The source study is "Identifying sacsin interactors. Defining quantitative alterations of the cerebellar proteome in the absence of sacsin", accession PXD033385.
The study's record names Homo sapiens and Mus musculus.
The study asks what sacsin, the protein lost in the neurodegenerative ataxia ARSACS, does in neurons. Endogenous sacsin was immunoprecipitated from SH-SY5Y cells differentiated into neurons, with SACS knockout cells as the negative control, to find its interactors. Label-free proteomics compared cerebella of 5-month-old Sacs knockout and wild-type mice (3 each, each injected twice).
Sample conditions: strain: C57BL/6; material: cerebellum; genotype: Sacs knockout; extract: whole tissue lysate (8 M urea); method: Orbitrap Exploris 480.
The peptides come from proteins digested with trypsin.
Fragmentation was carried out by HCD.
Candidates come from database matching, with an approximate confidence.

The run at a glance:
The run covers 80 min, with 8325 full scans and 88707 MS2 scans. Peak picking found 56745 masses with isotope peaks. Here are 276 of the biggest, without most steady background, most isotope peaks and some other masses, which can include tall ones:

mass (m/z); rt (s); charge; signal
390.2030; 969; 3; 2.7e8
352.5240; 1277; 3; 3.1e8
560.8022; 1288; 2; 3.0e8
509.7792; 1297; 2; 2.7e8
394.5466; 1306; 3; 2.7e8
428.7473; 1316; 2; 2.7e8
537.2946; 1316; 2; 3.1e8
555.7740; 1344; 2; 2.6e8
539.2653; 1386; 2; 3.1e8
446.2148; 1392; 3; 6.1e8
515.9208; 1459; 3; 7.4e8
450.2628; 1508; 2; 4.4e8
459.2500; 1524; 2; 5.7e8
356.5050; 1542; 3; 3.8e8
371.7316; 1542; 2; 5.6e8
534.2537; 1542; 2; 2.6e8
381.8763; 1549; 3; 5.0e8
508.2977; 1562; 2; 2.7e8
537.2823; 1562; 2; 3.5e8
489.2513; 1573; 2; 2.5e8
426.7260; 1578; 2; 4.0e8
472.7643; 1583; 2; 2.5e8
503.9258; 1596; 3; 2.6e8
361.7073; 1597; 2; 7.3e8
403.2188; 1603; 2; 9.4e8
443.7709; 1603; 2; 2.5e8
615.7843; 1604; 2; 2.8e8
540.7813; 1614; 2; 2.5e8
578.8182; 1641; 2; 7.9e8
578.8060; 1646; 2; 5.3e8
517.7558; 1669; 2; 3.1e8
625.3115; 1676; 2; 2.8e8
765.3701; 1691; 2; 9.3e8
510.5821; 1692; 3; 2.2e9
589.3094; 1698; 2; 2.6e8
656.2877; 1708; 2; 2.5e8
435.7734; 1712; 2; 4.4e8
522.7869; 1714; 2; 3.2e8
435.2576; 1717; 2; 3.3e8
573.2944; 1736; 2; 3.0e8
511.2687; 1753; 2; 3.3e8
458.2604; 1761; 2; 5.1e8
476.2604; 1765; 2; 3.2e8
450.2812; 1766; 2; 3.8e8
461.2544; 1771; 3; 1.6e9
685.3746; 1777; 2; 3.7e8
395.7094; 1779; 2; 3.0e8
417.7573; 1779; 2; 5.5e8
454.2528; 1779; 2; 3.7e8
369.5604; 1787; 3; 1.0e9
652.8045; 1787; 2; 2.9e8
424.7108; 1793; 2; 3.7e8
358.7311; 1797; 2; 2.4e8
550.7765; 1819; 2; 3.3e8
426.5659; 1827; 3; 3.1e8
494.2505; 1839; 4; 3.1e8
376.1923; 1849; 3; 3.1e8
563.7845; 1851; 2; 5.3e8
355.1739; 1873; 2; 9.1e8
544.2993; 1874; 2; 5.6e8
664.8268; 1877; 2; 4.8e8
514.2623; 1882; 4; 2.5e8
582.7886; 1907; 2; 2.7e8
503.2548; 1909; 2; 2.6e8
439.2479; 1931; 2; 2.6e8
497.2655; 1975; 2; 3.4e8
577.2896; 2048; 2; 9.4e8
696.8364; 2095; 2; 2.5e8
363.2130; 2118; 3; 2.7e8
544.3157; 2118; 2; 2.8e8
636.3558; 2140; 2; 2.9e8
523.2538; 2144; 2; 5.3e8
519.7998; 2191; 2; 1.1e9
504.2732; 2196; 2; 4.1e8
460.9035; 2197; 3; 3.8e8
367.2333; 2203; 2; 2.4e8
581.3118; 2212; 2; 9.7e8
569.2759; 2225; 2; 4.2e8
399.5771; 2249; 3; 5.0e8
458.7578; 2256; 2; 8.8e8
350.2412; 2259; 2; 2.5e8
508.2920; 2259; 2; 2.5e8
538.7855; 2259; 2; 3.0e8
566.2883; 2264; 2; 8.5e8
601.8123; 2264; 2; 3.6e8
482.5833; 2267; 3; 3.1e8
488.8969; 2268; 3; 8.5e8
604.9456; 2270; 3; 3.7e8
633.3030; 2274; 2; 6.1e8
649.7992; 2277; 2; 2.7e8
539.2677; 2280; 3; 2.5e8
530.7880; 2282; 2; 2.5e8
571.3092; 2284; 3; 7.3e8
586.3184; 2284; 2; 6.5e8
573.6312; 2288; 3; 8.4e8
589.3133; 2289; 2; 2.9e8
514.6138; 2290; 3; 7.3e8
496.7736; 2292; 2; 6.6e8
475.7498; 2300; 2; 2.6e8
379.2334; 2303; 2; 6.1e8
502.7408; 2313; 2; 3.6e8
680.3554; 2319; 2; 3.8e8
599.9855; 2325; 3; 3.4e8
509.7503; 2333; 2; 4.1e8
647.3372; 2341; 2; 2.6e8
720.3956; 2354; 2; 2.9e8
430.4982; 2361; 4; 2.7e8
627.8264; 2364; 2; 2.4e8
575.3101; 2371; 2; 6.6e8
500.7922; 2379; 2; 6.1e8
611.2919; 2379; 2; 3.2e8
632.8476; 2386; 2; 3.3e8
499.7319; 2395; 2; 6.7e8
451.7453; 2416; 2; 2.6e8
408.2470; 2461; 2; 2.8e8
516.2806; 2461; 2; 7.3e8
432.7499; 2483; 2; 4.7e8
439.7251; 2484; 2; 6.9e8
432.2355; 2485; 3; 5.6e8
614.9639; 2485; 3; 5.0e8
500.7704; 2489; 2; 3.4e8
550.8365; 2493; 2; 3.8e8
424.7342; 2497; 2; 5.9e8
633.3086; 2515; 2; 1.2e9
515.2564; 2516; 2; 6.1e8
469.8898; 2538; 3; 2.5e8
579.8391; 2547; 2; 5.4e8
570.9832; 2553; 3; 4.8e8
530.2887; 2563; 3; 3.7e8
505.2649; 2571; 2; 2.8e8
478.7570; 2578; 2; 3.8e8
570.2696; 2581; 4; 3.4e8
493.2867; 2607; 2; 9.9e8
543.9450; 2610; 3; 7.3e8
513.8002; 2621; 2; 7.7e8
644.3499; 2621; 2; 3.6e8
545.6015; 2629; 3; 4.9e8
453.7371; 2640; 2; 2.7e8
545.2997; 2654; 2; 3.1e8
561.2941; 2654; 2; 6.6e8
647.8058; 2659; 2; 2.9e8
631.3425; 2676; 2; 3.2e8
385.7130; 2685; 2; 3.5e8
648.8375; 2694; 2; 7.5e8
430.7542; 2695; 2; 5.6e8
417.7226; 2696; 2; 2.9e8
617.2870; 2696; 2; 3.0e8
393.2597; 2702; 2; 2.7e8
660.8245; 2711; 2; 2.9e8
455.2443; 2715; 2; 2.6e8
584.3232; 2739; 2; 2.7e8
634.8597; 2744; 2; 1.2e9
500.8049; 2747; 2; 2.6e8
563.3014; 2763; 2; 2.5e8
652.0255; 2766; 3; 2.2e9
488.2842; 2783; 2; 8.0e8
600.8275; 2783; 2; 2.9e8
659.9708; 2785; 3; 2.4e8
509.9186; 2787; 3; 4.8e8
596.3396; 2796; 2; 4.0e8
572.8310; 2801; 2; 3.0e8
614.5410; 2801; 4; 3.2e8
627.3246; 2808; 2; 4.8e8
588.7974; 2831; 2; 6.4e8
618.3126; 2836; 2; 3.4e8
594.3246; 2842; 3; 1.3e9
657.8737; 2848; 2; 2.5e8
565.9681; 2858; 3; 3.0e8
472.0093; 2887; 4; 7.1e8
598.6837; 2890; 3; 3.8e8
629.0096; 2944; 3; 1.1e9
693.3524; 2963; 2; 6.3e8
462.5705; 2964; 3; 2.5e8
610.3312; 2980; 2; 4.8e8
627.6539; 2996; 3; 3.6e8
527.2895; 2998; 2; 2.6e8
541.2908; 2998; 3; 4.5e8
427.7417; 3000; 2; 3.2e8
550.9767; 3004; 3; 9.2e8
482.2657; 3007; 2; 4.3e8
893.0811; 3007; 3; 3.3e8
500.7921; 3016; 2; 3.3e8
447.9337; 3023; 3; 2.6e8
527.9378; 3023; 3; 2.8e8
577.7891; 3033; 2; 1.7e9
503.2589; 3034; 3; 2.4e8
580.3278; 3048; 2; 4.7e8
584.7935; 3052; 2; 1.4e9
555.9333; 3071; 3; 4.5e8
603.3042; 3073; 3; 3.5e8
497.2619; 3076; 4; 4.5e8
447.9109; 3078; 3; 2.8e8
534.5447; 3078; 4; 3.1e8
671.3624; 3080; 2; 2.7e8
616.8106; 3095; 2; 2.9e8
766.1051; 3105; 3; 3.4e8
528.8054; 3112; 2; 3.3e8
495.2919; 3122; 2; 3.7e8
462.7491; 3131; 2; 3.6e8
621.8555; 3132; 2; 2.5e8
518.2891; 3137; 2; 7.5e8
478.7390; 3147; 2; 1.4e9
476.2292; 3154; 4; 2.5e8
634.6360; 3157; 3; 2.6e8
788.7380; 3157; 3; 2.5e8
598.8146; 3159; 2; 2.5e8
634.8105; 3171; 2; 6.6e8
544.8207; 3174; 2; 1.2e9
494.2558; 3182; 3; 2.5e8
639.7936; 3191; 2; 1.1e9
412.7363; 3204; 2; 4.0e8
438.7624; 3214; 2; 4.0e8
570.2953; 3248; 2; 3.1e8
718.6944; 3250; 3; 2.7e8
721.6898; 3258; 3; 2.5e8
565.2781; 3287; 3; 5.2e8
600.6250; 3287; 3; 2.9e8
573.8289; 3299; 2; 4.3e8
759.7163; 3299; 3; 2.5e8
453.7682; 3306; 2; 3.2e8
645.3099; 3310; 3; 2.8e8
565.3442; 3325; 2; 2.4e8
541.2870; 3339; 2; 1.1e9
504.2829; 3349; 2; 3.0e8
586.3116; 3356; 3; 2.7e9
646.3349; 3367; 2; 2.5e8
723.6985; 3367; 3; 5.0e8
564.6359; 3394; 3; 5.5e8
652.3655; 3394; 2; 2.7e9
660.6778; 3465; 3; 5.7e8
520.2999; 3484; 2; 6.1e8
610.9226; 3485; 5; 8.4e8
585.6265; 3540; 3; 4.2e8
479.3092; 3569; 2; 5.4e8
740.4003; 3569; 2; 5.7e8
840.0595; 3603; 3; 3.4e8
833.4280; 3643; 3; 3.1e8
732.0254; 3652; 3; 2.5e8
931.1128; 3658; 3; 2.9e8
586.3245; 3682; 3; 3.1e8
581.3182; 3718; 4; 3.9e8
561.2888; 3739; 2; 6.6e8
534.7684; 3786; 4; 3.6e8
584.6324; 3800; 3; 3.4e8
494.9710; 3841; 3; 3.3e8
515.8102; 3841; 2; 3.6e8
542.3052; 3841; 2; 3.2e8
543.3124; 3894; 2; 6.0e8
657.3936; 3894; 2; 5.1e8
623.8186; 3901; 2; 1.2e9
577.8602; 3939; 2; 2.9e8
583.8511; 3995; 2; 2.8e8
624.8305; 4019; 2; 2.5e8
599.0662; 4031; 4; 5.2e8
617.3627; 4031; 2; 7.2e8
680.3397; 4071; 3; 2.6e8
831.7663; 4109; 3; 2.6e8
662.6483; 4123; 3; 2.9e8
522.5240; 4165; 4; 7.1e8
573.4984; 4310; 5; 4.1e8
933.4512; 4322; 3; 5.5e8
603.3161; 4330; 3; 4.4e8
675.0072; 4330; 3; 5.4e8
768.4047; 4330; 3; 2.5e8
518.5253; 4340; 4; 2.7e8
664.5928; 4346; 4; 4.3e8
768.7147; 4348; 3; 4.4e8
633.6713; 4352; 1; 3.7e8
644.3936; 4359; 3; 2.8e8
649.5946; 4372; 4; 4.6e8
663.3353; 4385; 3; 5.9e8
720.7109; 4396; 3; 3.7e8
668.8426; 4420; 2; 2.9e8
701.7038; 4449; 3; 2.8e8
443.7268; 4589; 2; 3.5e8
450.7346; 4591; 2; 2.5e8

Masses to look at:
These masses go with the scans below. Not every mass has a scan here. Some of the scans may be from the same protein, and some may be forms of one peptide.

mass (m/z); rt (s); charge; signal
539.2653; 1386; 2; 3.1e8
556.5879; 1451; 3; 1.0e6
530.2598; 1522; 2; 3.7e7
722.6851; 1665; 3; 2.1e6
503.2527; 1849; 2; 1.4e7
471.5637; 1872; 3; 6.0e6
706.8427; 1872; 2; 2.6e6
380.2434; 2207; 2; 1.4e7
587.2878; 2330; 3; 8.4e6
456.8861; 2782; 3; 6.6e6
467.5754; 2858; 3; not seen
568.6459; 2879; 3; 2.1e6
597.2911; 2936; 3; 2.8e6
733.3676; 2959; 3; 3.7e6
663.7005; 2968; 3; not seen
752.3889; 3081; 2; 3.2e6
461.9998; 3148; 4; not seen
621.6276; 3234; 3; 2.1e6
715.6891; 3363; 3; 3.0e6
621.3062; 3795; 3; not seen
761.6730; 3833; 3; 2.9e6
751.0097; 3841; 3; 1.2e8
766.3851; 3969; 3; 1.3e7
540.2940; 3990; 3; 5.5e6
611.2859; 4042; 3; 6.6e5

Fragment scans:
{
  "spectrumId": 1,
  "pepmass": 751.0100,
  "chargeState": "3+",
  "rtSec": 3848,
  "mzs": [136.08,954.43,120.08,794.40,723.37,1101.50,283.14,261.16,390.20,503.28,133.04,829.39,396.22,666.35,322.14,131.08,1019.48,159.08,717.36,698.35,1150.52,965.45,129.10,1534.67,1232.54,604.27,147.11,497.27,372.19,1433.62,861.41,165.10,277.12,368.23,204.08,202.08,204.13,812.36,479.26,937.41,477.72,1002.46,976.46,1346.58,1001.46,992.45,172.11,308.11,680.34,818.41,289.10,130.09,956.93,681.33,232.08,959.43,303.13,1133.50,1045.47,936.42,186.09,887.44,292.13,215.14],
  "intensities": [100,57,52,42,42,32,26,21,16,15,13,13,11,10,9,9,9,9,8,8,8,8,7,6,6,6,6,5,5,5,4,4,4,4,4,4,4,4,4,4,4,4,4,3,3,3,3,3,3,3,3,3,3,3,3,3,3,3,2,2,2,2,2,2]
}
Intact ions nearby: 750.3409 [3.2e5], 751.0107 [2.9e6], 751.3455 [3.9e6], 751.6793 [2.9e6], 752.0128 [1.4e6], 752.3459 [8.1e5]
Fragment annotation: imm. F = 120.08, y1-H2O = 129.10, y1-NH3 = 130.09, y3 2+ = 131.08, imm. C(cam) = 133.04, imm. Y = 136.08, y1 = 147.11, b2 = 159.08, internal GQ = 186.09, internal SN = 202.08, internal C[Carbamidomethyl]A-CO = 204.08, y2 = 204.13, internal IT = 215.14, internal C[Carbamidomethyl]A = 232.08, y3 = 261.16, internal PGQ = 283.14, internal C[Carbamidomethyl]AG = 289.10, internal AGY = 292.13, internal TSN = 303.13, internal FC[Carbamidomethyl] = 308.11, b3 = 322.14, y4-H2O = 372.19, y4 = 390.20, internal PGQI = 396.22, y9 2+ = 477.72, internal PGQIT = 497.27, y5 = 503.28, b6 = 604.27, y6 = 666.35, b7 = 717.36, y7 = 723.37, y8 = 794.40, b8 = 818.41, y9-H2O = 936.42, y9-NH3 = 937.41, y9 = 954.43, y18-NH3 2+ = 956.93, y18 2+ = 965.45, b10 = 1019.48, y10 = 1101.50, b11-NH3 = 1133.50, b11 = 1150.52, y11 = 1232.54, y12 = 1346.58, y13 = 1433.62, y14 = 1534.67
Suggested sequence: SAYPGQITSNMFC[Carbamidomethyl]AGYLEGGK
Match probability: 99%

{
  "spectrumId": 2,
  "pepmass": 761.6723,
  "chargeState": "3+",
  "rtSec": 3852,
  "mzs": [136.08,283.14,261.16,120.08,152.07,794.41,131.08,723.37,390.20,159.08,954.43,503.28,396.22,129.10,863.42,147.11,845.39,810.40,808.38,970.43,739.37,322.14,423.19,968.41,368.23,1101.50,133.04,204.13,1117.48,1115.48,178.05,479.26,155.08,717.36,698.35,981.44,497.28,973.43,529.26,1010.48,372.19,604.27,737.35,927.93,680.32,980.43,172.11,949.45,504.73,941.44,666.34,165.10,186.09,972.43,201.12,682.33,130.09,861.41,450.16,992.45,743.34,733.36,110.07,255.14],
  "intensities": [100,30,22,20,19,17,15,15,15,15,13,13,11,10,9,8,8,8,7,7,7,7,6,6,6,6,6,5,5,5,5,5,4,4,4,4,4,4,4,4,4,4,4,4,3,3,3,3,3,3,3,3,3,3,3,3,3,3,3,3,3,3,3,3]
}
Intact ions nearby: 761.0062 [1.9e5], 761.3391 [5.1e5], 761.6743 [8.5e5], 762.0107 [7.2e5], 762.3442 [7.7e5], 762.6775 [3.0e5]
Fragment annotation: no assignments
Suggested sequence: no confident match

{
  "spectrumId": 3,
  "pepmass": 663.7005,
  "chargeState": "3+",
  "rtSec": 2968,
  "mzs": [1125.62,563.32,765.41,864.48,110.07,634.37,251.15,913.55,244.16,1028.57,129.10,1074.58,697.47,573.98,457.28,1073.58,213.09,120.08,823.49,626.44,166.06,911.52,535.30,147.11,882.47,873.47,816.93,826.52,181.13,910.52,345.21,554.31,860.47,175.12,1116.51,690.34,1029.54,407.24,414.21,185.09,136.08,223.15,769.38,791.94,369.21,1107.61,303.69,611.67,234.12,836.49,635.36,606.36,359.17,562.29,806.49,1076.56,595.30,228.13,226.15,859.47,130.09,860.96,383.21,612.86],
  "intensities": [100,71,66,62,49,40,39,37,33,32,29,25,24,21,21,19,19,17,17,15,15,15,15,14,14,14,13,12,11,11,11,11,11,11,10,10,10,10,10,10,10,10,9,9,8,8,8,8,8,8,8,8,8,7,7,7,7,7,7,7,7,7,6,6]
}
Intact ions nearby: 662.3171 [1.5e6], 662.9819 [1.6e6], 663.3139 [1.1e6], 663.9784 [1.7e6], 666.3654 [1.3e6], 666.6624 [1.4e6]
Fragment annotation: imm. H = 110.07, a2 = 129.10, y1-NH3 = 130.09, y1 = 147.11, internal PD-CO = 185.09, internal PD = 213.09, internal LH-CO = 223.15, y2-H2O = 226.15, internal QV = 228.13, y2 = 244.16, internal LH = 251.15, internal QVM = 359.17, b7 2+ = 383.21, b4 = 407.24, y8 2+ = 457.28, b5 = 535.30, y10-H2O 2+ = 554.31, y10 2+ = 563.32, y15 3+ = 573.98, y16 3+ = 611.67, y11 2+ = 612.86, y5 = 626.44, b6 = 634.37, y6 = 697.47, b7 = 765.41, y14 2+ = 791.94, b15 2+ = 816.93, y7 = 826.52, a8 = 836.49, y15 2+ = 860.47, b8 = 864.48, b16 2+ = 873.47, y8 = 913.55, y9 = 1028.57, b10 = 1076.56, y10-H2O = 1107.61, y10 = 1125.62
Suggested sequence: GVLHQVMVPDSEALRIPK
Match probability: 99%

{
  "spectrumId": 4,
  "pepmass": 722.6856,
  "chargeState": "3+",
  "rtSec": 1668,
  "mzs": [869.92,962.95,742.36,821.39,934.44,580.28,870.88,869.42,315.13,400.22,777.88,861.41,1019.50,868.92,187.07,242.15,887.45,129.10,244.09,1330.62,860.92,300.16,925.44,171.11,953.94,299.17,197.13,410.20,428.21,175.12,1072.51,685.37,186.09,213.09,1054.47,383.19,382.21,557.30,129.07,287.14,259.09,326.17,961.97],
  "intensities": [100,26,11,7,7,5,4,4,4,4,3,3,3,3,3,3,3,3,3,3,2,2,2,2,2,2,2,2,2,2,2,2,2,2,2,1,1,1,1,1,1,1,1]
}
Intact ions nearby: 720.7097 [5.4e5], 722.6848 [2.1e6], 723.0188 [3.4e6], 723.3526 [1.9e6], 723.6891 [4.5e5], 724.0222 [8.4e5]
Fragment annotation: b2 = 129.07, internal LG = 171.11, y1 = 175.12, internal GE = 187.07, internal PV = 197.13, b3 = 242.15, internal EE = 259.09, y2-NH3 = 287.14, b4 = 299.17, internal LGE = 300.16, internal QPVG = 382.21, internal PVGE = 383.19, a5 = 400.22, b5-H2O = 410.20, b5 = 428.21, y5 = 557.30, y6 = 685.37, y13 2+ = 742.36, y14 2+ = 777.88, y15 2+ = 821.39, y16-H2O 2+ = 860.92, y16-NH3 2+ = 861.41, y16 2+ = 869.92, y8-H2O = 925.44, y17 2+ = 934.44, y18-H2O 2+ = 953.94, y18 2+ = 962.95, y19 2+ = 1019.50, y9-H2O = 1054.47
Suggested sequence: GALGEPSAPSAREEEQPVGER
Match probability: 99%

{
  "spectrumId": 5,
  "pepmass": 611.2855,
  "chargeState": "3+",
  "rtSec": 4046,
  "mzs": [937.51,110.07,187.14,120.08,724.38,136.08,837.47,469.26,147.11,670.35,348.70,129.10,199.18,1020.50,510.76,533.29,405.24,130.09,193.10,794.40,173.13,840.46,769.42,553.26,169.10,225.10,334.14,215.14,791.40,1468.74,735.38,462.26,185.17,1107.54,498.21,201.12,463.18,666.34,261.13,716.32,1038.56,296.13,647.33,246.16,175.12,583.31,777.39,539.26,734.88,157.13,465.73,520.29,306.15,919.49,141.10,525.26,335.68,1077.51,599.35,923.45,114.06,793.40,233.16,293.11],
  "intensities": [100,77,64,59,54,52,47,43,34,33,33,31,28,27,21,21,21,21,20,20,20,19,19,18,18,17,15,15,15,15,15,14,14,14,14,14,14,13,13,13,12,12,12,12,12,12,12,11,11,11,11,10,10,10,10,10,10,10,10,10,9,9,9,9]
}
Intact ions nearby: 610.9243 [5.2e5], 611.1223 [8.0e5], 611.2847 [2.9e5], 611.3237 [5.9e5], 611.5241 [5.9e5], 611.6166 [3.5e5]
Fragment annotation: b1 = 114.06, imm. F = 120.08, y1-H2O = 129.10, y1-NH3 = 130.09, imm. Y = 136.08, y1 = 147.11, a3 = 306.15, b3 = 334.14, b4 = 463.18, y9 2+ = 510.76, y5 = 553.26, y6 = 666.34, y7-NH3 = 777.39, y7 = 794.40, y8 = 923.45, y9 = 1020.50, y10 = 1107.54
Suggested sequence: [Acetyl]-AGYEYVSPEQLSGFDK
Match probability: 99%
Probable co-eluting peptide: LLSHC[Carbamidomethyl]LLVTLASHHPADFTPAVHASLDK, charge 5, m/z 610.92; its peaks: y4 = 462.26, y5 = 533.29, y6 = 670.35, b6 = 724.38, b7 = 837.47, y8 = 840.46, y9 = 937.51, y10 = 1038.56, y14 = 1468.74

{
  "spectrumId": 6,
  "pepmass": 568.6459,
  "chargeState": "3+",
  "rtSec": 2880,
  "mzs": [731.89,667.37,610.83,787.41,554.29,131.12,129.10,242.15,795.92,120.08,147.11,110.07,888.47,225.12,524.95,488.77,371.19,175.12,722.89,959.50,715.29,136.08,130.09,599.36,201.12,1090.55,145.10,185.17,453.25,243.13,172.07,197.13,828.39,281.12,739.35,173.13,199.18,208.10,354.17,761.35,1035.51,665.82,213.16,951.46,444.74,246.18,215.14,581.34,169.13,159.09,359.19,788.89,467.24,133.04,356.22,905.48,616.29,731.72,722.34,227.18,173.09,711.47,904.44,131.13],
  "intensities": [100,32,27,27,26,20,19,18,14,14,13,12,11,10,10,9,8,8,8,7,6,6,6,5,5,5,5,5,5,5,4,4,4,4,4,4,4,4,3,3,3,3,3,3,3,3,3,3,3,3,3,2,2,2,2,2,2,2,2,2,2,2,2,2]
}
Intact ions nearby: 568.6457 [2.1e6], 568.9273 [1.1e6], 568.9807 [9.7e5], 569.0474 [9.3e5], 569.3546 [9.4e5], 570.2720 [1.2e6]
Fragment annotation: imm. Y = 136.08, y1 = 175.12, internal LI-CO = 199.18, internal EL-CO = 215.14, b2-NH3 = 225.12, internal LI = 227.18, b2 = 242.15, internal EL = 243.13, b3-NH3 = 354.17, internal ELI = 356.22, b3 = 371.19, y7-NH3 2+ = 444.74, y7 2+ = 453.25, y8 2+ = 488.77, y9 2+ = 554.29, y10 2+ = 610.83, y11 2+ = 667.37, y12-H2O 2+ = 722.89, y12 2+ = 731.89, y13-NH3 2+ = 787.41, y13 2+ = 795.92, y7-NH3 = 888.47, y8-NH3 = 959.50, y9-NH3 = 1090.55
Suggested sequence: LQELIMAPSRYNIR
Match probability: 99%

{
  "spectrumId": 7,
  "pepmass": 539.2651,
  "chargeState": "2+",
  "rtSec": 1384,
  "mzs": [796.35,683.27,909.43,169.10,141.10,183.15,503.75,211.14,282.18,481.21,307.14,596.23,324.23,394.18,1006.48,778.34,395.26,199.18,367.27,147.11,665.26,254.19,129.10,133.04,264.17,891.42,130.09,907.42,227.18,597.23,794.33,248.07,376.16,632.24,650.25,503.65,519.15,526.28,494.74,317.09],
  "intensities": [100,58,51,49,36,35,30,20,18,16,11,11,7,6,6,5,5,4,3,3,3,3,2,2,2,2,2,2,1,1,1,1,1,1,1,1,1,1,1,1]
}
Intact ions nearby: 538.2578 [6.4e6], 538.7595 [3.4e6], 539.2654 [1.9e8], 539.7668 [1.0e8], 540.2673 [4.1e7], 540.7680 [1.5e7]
Fragment annotation: y1-H2O = 129.10, y1-NH3 = 130.09, imm. C(cam) = 133.04, a2 = 141.10, y1 = 147.11, b2 = 169.10, internal PI-CO = 183.15, internal IL-CO = 199.18, internal PI = 211.14, internal IL = 227.18, internal SC[Carbamidomethyl] = 248.07, a3 = 254.19, b3-H2O = 264.17, b3 = 282.18, y2 = 307.14, internal PIL = 324.23, a4 = 367.27, y3-H2O = 376.16, y3 = 394.18, b4 = 395.26, y4 = 481.21, y9-H2O 2+ = 494.74, y9 2+ = 503.75, internal PILSD = 526.28, y5 = 596.23, y6-H2O = 665.26, y6 = 683.27, y7-H2O = 778.34, y7 = 796.35, y8-H2O = 891.42, y8 = 909.43, y9 = 1006.48
Suggested sequence: APILSDSSC[Carbamidomethyl]K
Match probability: 99%

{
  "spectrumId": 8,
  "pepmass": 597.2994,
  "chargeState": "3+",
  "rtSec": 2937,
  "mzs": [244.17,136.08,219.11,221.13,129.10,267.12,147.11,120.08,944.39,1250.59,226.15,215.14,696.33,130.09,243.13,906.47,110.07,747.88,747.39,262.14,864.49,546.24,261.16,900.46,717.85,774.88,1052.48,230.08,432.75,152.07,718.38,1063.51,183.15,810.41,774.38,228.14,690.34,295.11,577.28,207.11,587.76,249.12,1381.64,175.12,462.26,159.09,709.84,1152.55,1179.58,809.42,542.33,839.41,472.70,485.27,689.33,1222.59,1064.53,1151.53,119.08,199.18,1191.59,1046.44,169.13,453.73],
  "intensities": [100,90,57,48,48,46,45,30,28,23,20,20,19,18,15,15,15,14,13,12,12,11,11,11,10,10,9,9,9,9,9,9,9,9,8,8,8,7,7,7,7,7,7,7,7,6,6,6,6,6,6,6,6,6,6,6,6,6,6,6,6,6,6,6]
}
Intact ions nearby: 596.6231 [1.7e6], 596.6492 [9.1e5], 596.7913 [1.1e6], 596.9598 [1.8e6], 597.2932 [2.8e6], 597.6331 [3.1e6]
Fragment annotation: y1-H2O = 129.10, y1-NH3 = 130.09, imm. Y = 136.08, y1 = 147.11, imm. W = 159.09, a2 = 215.14, b2 = 243.13, y2 = 261.16, y11 2+ = 689.33, y12 2+ = 717.85, y13 2+ = 774.38, y13 2+ 13C = 774.88, y8 = 900.46, y9 = 1063.51, y10 = 1191.59
Suggested sequence: IELGWQYGPVRDDNK
Match probability: 99%

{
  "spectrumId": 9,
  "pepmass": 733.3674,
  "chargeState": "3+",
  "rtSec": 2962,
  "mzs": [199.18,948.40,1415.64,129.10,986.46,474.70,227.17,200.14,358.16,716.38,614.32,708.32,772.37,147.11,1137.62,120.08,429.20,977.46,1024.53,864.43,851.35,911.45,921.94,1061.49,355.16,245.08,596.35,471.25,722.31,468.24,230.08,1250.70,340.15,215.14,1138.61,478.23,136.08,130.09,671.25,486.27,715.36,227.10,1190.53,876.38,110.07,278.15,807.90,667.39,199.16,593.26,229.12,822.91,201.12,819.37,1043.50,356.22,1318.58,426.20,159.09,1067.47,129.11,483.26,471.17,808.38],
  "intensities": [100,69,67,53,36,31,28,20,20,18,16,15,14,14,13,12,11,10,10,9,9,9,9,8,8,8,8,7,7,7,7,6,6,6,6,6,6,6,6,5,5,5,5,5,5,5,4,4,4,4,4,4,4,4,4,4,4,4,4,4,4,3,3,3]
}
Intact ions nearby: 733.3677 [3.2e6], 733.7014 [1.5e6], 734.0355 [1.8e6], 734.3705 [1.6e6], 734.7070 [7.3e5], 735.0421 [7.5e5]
Fragment annotation: y1-H2O = 129.10, y1-NH3 = 130.09, y1 = 147.11, a2 = 199.18, internal AK = 200.14, internal DL-CO = 201.12, internal PE = 227.10, b2 = 227.17, internal DL = 229.12, internal ED = 245.08, y2 = 278.15, internal IED-H2O = 340.15, internal PGAE = 355.16, b3 = 356.22, internal IED = 358.16, internal EDLA = 429.20, internal PGAEL = 468.24, internal PEED = 471.17, b4 = 471.25, y8 2+ = 474.70, y4 = 478.23, y5 = 593.26, internal PEEDEA = 671.25, y13 2+ = 708.32, y6 = 722.31, y14 2+ = 772.37, y7 = 851.35, y16 2+ = 864.43, y17 2+ = 921.94, y8 = 948.40, y18-H2O 2+ = 977.46, y18 2+ = 986.46, y9 = 1061.49, b11 = 1137.62, y10 = 1190.53, b12 = 1250.70, y12 = 1318.58, y13 = 1415.64
Suggested sequence: LIEDLAKPGAELPEEDEAMK
Match probability: 99%

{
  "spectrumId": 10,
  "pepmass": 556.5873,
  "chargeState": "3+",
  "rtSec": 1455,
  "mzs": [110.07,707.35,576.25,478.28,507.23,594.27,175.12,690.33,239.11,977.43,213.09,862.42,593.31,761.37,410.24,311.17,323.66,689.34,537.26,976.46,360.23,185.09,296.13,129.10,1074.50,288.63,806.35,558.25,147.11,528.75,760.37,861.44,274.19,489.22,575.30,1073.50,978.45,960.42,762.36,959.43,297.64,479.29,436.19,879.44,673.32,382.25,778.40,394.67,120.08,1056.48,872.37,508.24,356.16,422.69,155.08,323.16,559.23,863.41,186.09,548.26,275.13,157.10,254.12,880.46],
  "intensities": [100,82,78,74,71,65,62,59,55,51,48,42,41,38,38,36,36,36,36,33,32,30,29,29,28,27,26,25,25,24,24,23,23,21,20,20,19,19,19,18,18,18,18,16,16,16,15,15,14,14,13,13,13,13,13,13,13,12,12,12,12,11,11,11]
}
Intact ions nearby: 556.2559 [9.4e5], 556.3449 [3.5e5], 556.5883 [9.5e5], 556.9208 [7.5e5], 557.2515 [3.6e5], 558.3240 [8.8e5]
Fragment annotation: no assignments
Suggested sequence: not identified

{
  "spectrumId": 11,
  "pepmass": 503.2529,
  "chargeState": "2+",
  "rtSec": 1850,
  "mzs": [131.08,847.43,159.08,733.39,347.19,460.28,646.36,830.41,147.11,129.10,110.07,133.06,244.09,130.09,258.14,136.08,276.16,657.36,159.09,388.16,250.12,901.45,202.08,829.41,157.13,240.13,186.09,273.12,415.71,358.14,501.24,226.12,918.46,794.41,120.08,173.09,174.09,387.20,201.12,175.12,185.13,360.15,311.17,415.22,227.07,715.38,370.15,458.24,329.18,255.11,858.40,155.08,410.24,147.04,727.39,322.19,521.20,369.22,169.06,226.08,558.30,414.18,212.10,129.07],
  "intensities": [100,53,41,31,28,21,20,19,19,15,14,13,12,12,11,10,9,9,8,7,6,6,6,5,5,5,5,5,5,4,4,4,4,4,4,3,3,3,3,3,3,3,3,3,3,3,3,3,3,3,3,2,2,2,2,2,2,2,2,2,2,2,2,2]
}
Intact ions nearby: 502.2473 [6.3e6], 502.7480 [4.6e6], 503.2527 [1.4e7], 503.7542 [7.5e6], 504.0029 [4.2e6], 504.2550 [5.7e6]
Fragment annotation: y1-H2O = 129.10, y1-NH3 = 130.09, a2 = 131.08, y1 = 147.11, internal LA-CO = 157.13, b2 = 159.08, imm. W = 159.09, internal NS-CO = 174.09, internal LA = 185.13, internal AN = 186.09, internal NS = 202.08, b3-H2O = 255.11, y2-H2O = 258.14, b3 = 273.12, y2 = 276.16, y3-H2O = 329.18, y3 = 347.19, b4 = 360.15, internal SWL = 387.20, y7-H2O 2+ = 415.22, y7-NH3 2+ = 415.71, internal SWLA = 458.24, y4 = 460.28, y5 = 646.36, y6-H2O = 715.38, y6 = 733.39, y7-H2O = 829.41, y7-NH3 = 830.41, y7 = 847.43, y8-NH3 = 901.45, y8 = 918.46
Suggested sequence: SANSWLAEK
Match probability: 99%

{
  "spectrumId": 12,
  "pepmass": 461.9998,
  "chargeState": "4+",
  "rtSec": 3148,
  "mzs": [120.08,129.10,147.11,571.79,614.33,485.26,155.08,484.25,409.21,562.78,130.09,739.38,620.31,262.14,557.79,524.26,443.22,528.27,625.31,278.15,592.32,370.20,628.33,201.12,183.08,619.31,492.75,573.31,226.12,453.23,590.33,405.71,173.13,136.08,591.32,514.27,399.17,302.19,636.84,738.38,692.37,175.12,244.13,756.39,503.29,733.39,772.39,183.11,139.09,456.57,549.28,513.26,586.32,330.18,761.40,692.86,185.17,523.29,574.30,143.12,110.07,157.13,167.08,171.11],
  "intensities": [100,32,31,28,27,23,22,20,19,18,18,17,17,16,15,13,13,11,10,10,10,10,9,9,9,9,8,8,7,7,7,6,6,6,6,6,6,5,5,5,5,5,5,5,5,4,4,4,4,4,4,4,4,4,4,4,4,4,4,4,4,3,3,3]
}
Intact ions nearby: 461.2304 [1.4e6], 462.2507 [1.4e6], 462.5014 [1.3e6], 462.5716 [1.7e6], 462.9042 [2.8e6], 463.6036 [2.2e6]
Fragment annotation: y1-H2O = 129.10, y1-NH3 = 130.09, y1 = 147.11, y2 = 278.15, b6 2+ = 443.22, b7 2+ = 492.75, b8 2+ = 528.27, b9-H2O 2+ = 562.78, b9 2+ = 571.79, y5-NH3 = 573.31, y5 = 590.33, b10 2+ = 628.33, b5-H2O = 738.38, b5 = 756.39
Suggested sequence: RQWREEVASLQAIMK
Match probability: 99%
Probable co-eluting peptide: RISEQFTAMFR, charge 3, m/z 462.57; its peaks: y1 = 175.12, y3 = 453.23, y4 = 524.26, b5 = 614.33, y5 = 625.31, b6 = 761.40, y6 = 772.39

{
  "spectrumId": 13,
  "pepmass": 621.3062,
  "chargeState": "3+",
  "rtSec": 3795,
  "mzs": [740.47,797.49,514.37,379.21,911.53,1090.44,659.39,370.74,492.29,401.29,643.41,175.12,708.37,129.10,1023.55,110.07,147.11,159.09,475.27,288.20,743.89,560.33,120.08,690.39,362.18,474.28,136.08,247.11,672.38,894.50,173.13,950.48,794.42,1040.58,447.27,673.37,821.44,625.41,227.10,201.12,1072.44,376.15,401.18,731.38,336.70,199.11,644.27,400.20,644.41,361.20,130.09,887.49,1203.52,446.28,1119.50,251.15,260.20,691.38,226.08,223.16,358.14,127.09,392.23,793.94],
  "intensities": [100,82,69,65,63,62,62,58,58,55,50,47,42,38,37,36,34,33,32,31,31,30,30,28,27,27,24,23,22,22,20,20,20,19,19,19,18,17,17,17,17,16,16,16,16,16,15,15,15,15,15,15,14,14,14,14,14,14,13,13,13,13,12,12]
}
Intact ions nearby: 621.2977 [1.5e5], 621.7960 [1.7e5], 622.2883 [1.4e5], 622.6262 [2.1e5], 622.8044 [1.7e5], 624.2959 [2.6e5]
Fragment annotation: y1-H2O = 129.10, y1-NH3 = 130.09, imm. Y = 136.08, y1 = 147.11, imm. W = 159.09, a2 = 247.11, y2 = 260.20, b3-H2O = 358.14, b3 = 376.15, internal VNW = 400.20, y3 = 446.28, y4 = 560.33, y5 = 659.39, y12 2+ = 708.37, y13 2+ = 743.89, y7 = 887.49, b10-H2O = 1072.44, b10 = 1090.44, b11 = 1203.52
Suggested sequence: [Glu->pyro-Glu]-EYTAGREADDIVNWLK
Match probability: 70%

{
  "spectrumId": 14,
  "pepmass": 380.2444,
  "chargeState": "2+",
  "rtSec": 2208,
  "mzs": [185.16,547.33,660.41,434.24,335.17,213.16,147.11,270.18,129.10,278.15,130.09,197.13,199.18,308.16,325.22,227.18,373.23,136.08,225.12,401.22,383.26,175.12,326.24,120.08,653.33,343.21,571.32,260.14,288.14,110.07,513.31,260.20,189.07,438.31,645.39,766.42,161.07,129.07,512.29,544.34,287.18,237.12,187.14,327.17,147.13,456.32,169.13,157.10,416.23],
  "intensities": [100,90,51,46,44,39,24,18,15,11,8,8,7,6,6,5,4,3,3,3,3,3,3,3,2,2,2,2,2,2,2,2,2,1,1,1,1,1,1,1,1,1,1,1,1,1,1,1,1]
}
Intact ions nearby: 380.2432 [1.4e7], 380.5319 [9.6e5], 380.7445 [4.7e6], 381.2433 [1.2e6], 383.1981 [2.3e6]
Fragment annotation: y1-H2O = 129.10, y1-NH3 = 130.09, y1 = 147.11, internal VG = 157.10, internal GM-CO = 161.07, a2 = 185.16, internal GM = 189.07, internal LI-CO = 199.18, b2 = 213.16, internal LI = 227.18, y2-H2O = 260.14, internal IVG = 270.18, y2 = 278.15, internal VGM = 288.14, b3 = 326.24, y3 = 335.17, internal LIVG = 383.26, internal IVGM = 401.22, y4-H2O = 416.23, y4 = 434.24, y5 = 547.33, y6 = 660.41
Suggested sequence: VLIVGMK
Match probability: 99%

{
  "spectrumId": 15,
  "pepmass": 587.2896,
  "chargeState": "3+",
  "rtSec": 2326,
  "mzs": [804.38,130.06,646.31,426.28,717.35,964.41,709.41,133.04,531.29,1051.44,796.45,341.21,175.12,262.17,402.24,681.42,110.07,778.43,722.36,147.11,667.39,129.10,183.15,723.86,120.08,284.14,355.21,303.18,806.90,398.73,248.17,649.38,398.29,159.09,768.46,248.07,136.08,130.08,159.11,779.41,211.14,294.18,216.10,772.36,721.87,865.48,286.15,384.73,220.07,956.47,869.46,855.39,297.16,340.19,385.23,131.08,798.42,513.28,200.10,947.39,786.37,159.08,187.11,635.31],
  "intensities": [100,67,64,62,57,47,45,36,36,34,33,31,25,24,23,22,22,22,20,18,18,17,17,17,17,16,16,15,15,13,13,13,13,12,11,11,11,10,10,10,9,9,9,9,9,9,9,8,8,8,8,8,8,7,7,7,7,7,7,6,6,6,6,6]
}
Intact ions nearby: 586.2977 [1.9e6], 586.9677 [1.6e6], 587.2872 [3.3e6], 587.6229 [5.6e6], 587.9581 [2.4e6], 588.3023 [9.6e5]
Fragment annotation: b2-NH3 2+ = 120.08, internal SA-CO = 131.08, imm. C(cam) = 133.04, internal SA = 159.08, imm. W = 159.09, y1 = 175.12, internal LP-CO = 183.15, internal LP = 211.14, internal SC[Carbamidomethyl]-CO = 220.07, internal SC[Carbamidomethyl] = 248.07, b5 2+ = 262.17, internal PW = 284.14, y2-NH3 = 286.15, y2 = 303.18, b6 2+ = 355.21, a4 = 398.29, b7 2+ = 398.73, y3 = 402.24, b4 = 426.28, y4-H2O = 513.28, y4 = 531.29, y5 = 646.31, a6 = 681.42, b6 = 709.41, y6 = 717.35, b7-H2O = 778.43, b7-NH3 = 779.41, y7-H2O = 786.37, b7 = 796.45, y7 = 804.38, y8-NH3 = 947.39, b8 = 956.47, y8 = 964.41, y9 = 1051.44
Suggested sequence: VRGLPWSC[Carbamidomethyl]SADEVQR
Match probability: 99%

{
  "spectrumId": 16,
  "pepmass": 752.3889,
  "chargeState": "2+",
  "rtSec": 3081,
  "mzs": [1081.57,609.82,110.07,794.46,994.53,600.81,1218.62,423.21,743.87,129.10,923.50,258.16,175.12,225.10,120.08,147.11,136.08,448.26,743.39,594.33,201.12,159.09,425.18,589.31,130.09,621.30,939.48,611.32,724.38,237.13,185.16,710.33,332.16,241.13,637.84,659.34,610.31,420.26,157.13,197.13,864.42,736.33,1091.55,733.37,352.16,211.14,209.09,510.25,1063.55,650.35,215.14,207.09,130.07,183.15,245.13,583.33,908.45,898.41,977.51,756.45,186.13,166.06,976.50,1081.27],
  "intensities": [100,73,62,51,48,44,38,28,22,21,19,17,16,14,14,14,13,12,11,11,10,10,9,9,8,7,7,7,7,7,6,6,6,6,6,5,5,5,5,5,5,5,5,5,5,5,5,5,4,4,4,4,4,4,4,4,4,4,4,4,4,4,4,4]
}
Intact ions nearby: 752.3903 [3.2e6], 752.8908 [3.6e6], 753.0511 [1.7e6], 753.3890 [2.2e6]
Fragment annotation: imm. H = 110.07, imm. F = 120.08, imm. Y = 136.08, imm. W = 159.09, y1 = 175.12, internal PV = 197.13, internal HS-H2O = 207.09, internal HS = 225.10, internal VH = 237.13, a2 = 258.16, b3 = 423.21, internal HSAE = 425.18, b4 = 510.25, y10-H2O 2+ = 600.81, y10 2+ = 609.82, y11-H2O 2+ = 650.35, y11 2+ = 659.34, b6 = 710.33, precursor-H2O 2+ = 743.39, precursor-NH3 2+ = 743.87, y6 = 794.46, y7 = 923.50, y8-NH3 = 977.51, y8 = 994.53, y9-H2O = 1063.55, y9 = 1081.57, y10 = 1218.62
Suggested sequence: WVHSAEPVYFLR
Match probability: 99%

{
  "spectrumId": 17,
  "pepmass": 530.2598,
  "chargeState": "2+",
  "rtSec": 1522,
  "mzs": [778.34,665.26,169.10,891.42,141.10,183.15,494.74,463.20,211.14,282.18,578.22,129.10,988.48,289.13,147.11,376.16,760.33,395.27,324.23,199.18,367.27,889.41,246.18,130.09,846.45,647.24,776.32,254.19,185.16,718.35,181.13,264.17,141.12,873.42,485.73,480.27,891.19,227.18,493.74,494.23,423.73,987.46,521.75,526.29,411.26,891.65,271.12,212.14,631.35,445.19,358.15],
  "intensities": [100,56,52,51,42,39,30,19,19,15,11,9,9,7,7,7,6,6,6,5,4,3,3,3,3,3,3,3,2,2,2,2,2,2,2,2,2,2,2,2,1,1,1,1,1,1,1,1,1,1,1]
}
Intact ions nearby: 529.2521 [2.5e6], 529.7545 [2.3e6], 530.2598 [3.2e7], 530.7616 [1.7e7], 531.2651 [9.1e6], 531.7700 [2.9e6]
Relative to scan 7, this peptide measures about 18.01 Da lighter. The peaks in common include that scan's b2, b3, b4 and y1. Moved by the same mass: scan 7's y3 to 376.16, y4 to 463.20, y5 to 578.22, y6 to 665.26, y7 to 778.34.
Fragment annotation: y1-H2O = 129.10, y1-NH3 = 130.09, a2 = 141.10, y1 = 147.11, b2 = 169.10, internal PI-CO = 183.15, internal IL-CO = 199.18, internal PI = 211.14, internal IL = 227.18, a3 = 254.19, b3-H2O = 264.17, b3 = 282.18, y2-H2O = 289.13, internal PIL = 324.23, y3-H2O = 358.15, a4 = 367.27, y3 = 376.16, b4 = 395.27, internal PILS = 411.26, y4-H2O = 445.19, y4 = 463.20, y9-H2O 2+ = 485.73, y9 2+ = 494.74, precursor-NH3 2+ = 521.75, internal PILSD = 526.29, y5 = 578.22, y6 = 665.26, y7-H2O = 760.33, y7 = 778.34, y8 = 891.42, y9 = 988.48
Suggested sequence: APILSDSS[Dehydrated]C[Carbamidomethyl]K
Match probability: 85%

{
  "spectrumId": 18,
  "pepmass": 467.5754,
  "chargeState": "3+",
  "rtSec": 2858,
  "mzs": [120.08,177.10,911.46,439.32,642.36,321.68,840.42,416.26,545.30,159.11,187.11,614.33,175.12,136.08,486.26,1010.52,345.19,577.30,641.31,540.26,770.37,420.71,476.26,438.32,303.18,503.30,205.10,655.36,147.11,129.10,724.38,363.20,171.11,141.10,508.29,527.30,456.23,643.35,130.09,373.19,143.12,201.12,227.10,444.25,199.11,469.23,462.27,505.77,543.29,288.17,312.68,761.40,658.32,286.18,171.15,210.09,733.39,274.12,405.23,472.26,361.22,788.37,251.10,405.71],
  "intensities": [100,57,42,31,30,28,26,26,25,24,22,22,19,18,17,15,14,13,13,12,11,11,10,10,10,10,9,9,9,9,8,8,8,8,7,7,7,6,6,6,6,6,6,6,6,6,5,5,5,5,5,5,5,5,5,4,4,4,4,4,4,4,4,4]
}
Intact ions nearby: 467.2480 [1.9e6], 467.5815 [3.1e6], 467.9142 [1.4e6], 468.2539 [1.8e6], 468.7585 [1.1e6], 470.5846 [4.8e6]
Fragment annotation: imm. F = 120.08, internal VA-CO = 143.12, internal SV-CO = 159.11, internal VA = 171.11, y1 = 175.12, a2 = 177.10, internal SV = 187.11, internal PE-CO = 199.11, b2 = 205.10, internal PE = 227.10, b3-H2O = 274.12, y2 = 303.18, y5-H2O 2+ = 312.68, y5 2+ = 321.68, y6 2+ = 363.20, b4-H2O = 373.19, y3 = 416.26, y7 2+ = 420.71, y8 2+ = 456.23, b5-H2O = 472.26, y9 2+ = 505.77, y4-H2O = 527.30, b6-H2O = 543.29, y4 = 545.30, y5 = 642.36, b7-H2O = 658.32, y7 = 840.42, y8 = 911.46, y9 = 1010.52
Suggested sequence: GFSVVADT[Dehydrated]PELQR
Match probability: 80%
Lower-ranked matches: GFSVVAD[Dehydrated]TPELQR [10%]

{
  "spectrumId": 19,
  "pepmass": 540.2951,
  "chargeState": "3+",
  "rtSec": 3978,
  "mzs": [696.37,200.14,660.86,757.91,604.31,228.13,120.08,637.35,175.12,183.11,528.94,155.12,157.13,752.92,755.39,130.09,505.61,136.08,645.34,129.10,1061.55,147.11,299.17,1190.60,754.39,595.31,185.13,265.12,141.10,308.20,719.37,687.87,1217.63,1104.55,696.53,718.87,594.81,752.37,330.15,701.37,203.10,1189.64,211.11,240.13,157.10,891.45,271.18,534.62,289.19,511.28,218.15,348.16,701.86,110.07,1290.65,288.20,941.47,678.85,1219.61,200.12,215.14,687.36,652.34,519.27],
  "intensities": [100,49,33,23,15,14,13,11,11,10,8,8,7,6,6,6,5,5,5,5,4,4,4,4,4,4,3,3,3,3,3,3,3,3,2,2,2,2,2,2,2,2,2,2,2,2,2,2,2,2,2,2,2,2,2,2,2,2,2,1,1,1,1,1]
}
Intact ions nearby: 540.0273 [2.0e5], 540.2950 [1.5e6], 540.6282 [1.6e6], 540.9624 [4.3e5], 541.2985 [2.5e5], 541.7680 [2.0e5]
Fragment annotation: imm. Y = 136.08, internal LA-CO = 157.13, y1 = 175.12, internal LA = 185.13, a2 = 200.14, b2-NH3 = 211.11, b2 = 228.13, a3 = 271.18, y2 = 288.20, b3 = 299.17, y7 2+ = 511.28, precursor-NH3 3+ = 534.62, y9-H2O 2+ = 595.31, y9 2+ = 604.31, y4 = 637.35, y10-NH3 2+ = 652.34, y10 2+ = 660.86, y11-H2O 2+ = 687.36, y11 2+ = 696.37, y5 = 752.37, y12 2+ = 752.92, y6-NH3 = 891.45, y8-NH3 = 1061.55, y9-NH3 = 1190.60
Suggested sequence: NLALEGLRDWYIR
Match probability: 99%

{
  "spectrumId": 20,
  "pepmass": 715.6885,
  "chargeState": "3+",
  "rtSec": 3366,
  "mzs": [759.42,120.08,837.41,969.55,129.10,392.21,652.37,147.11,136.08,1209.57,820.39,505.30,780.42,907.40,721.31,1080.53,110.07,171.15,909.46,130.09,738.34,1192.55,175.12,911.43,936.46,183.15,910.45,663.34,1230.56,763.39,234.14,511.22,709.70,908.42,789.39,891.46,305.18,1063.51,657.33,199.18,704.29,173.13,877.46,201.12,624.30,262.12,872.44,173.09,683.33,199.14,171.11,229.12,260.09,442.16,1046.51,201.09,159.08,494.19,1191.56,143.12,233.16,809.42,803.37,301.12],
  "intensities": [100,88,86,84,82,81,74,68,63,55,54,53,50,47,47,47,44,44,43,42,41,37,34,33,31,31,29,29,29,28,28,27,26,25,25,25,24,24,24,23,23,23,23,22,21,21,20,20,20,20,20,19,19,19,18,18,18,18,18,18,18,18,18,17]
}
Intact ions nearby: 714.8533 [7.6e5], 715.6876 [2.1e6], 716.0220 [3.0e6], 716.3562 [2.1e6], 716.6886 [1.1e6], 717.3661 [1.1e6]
Fragment annotation: imm. F = 120.08, y1-H2O = 129.10, y1-NH3 = 130.09, a2 = 143.12, y1 = 147.11, internal SA = 159.08, b2 = 171.11, internal VV-CO = 171.15, internal IS-CO = 173.13, internal VV = 199.14, internal IS = 201.12, internal VE = 229.12, y2 = 234.14, y3 = 305.18, y4 = 392.21, b5-NH3 = 494.19, y5 = 505.30, b5 = 511.22, b6 = 624.30, y6 = 652.37, b7-NH3 = 721.31, b7 = 738.34, y7-NH3 = 763.39, y7 = 780.42, y15-NH3 2+ = 809.42, b8-NH3 = 820.39, b8 = 837.41, y8-H2O = 891.46, y8 = 909.46, y10-NH3 = 1063.51, y10 = 1080.53, y11-H2O = 1191.56, y11-NH3 = 1192.55, y11 = 1209.57
Suggested sequence: LGE[Dehydrated]DNINVVEGNEQFISASK
Match probability: 45%
Lower-ranked matches: LGED[Dehydrated]NINVVEGNEQFISASK [40%]

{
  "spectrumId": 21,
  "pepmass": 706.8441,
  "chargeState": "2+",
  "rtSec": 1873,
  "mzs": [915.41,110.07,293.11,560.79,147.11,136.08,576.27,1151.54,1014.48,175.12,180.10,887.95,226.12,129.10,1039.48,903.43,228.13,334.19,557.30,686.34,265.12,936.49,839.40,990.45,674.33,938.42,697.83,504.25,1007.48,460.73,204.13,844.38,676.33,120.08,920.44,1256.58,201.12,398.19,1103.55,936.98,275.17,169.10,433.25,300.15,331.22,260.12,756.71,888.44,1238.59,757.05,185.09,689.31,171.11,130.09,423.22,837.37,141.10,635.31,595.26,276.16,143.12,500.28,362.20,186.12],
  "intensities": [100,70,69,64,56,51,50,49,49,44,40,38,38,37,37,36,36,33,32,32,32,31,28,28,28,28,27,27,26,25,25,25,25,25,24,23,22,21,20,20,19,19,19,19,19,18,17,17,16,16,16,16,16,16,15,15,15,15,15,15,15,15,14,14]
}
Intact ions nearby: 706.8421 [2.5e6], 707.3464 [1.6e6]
Fragment annotation: imm. Y = 136.08, y1 = 175.12, a2 = 265.12, b2 = 293.11, y2 = 331.22, y7 2+ = 460.73, y8 2+ = 504.25, y9 2+ = 560.79, precursor-H2O 2+ = 697.83, y7-NH3 = 903.43, y8 = 1007.48, y9-NH3 = 1103.55
Suggested sequence: YEISPEAYERR
Match probability: 99%

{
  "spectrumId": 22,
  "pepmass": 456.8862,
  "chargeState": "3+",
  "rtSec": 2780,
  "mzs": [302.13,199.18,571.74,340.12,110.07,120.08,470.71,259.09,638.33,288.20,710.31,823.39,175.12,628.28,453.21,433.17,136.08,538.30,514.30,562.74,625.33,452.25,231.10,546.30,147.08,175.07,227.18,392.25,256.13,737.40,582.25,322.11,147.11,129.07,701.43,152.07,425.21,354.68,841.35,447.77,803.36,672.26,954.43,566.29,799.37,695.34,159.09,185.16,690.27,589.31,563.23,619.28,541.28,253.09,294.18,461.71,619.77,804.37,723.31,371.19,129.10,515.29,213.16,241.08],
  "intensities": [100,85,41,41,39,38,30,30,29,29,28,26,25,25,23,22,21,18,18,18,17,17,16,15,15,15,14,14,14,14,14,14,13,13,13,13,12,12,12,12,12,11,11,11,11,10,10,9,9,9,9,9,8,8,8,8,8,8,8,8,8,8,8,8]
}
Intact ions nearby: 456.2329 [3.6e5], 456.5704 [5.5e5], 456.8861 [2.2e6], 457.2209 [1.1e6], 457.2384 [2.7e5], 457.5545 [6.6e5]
Fragment annotation: imm. H = 110.07, a2 = 199.18, b2 = 227.18, y2 = 231.10, y3 = 302.13, internal SDH-H2O = 322.11, internal SDH = 340.12, y4 = 433.17, internal LSDH = 453.21, y8-H2O 2+ = 461.71, y8 2+ = 470.71, a5 = 538.30, y10-H2O 2+ = 562.74, y10-NH3 2+ = 563.23, b5 = 566.29, y10 2+ = 571.74, y11-H2O 2+ = 619.28, y11-NH3 2+ = 619.77, y11 2+ = 628.28, y6-H2O = 672.26, y6 = 690.27, y7 = 803.36
Suggested sequence: LLSDHIEQMAT[Dehydrated]E
Match probability: 60%
Lower-ranked matches: LLSDHIEQMATE[Dehydrated] [25%]

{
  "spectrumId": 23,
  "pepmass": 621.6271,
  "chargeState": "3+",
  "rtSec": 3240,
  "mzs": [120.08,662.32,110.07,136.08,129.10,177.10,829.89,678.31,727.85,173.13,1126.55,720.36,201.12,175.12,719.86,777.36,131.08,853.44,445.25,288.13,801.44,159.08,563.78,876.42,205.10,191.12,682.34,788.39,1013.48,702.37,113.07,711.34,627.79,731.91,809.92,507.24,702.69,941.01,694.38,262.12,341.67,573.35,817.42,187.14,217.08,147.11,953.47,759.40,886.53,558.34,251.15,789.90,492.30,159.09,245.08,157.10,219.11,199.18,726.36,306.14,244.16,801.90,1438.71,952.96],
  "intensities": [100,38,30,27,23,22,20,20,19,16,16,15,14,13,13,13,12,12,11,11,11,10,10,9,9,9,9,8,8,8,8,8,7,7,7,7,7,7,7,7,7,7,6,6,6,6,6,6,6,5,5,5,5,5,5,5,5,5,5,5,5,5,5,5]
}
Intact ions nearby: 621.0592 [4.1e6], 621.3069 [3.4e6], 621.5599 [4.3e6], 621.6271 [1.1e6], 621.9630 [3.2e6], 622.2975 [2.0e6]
Fragment annotation: imm. F = 120.08, y1 = 175.12, a2 = 177.10, b2 = 205.10, b3 = 262.12, y11 2+ = 627.79, y12 2+ = 678.31, y13 2+ = 727.85, y15 2+ = 829.89
Suggested sequence: GFGFVTFETSSDADRAR
Match probability: 90%

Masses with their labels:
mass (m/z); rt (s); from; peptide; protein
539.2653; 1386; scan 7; APILSDSSC[Carbamidomethyl]K; PRSS1 of Bos taurus, a contaminant
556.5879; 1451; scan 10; not assigned; -
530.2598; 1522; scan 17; APILSDSS[Dehydrated]C[Carbamidomethyl]K; PRSS1 of Bos taurus, a contaminant
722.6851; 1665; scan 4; GALGEPSAPSAREEEQPVGER; Ccsap
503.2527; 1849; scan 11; SANSWLAEK; Kiaa0513
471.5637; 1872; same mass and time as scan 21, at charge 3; YEISPEAYERR; Tbcb
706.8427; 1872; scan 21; YEISPEAYERR; Tbcb
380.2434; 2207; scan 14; VLIVGMK; Sae1
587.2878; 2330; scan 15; VRGLPWSC[Carbamidomethyl]SADEVQR; Hnrnph1
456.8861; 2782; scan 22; LLSDHIEQMAT[Dehydrated]E (site uncertain); Kiaa0513
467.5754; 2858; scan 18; GFSVVADT[Dehydrated]PELQR (site uncertain); Lasp1
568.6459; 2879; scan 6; LQELIMAPSRYNIR; Grik3
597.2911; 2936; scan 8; IELGWQYGPVRDDNK; Ryr2
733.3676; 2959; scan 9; LIEDLAKPGAELPEEDEAMK; Ryr2
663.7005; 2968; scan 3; GVLHQVMVPDSEALRIPK; Dnajc11
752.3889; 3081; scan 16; WVHSAEPVYFLR; Igsf21
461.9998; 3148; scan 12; RQWREEVASLQAIMK; Rabep1
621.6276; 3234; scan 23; GFGFVTFETSSDADRAR; Rbfox3
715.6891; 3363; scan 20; LGE[Dehydrated]DNINVVEGNEQFISASK (site uncertain); PRSS1 of Bos taurus, a contaminant
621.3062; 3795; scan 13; [Glu->pyro-Glu]-EYTAGREADDIVNWLK (uncertain); P4hb, if the peptide is right
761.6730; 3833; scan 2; not assigned; -
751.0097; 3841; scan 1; SAYPGQITSNMFC[Carbamidomethyl]AGYLEGGK; PRSS1 of Bos taurus, a contaminant
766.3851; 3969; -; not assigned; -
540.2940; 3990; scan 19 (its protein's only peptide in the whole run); NLALEGLRDWYIR; Ccdc120 (rests on one peptide)
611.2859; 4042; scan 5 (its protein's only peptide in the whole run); [Acetyl]-AGYEYVSPEQLSGFDK; Selenoi (rests on one peptide)

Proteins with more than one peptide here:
- Scans 1, 7, 17 and 20: 3 peptides of Serine protease 1 (PRSS1, P00760, Bos taurus), a common contaminant. These scans cover residues 73-92 and 163-193 of its 246 residues.
- Scans 8 and 9: 2 peptides of Ryanodine receptor 2 (Ryr2, E9Q401). These scans cover residues 898-912 and 3639-3658 of its 4966 residues.
- Scans 11 and 22: 2 peptides of Uncharacterized protein KIAA0513 (Kiaa0513, Q8R0A7). These scans cover residues 215-223 and 396-407 of its 407 residues.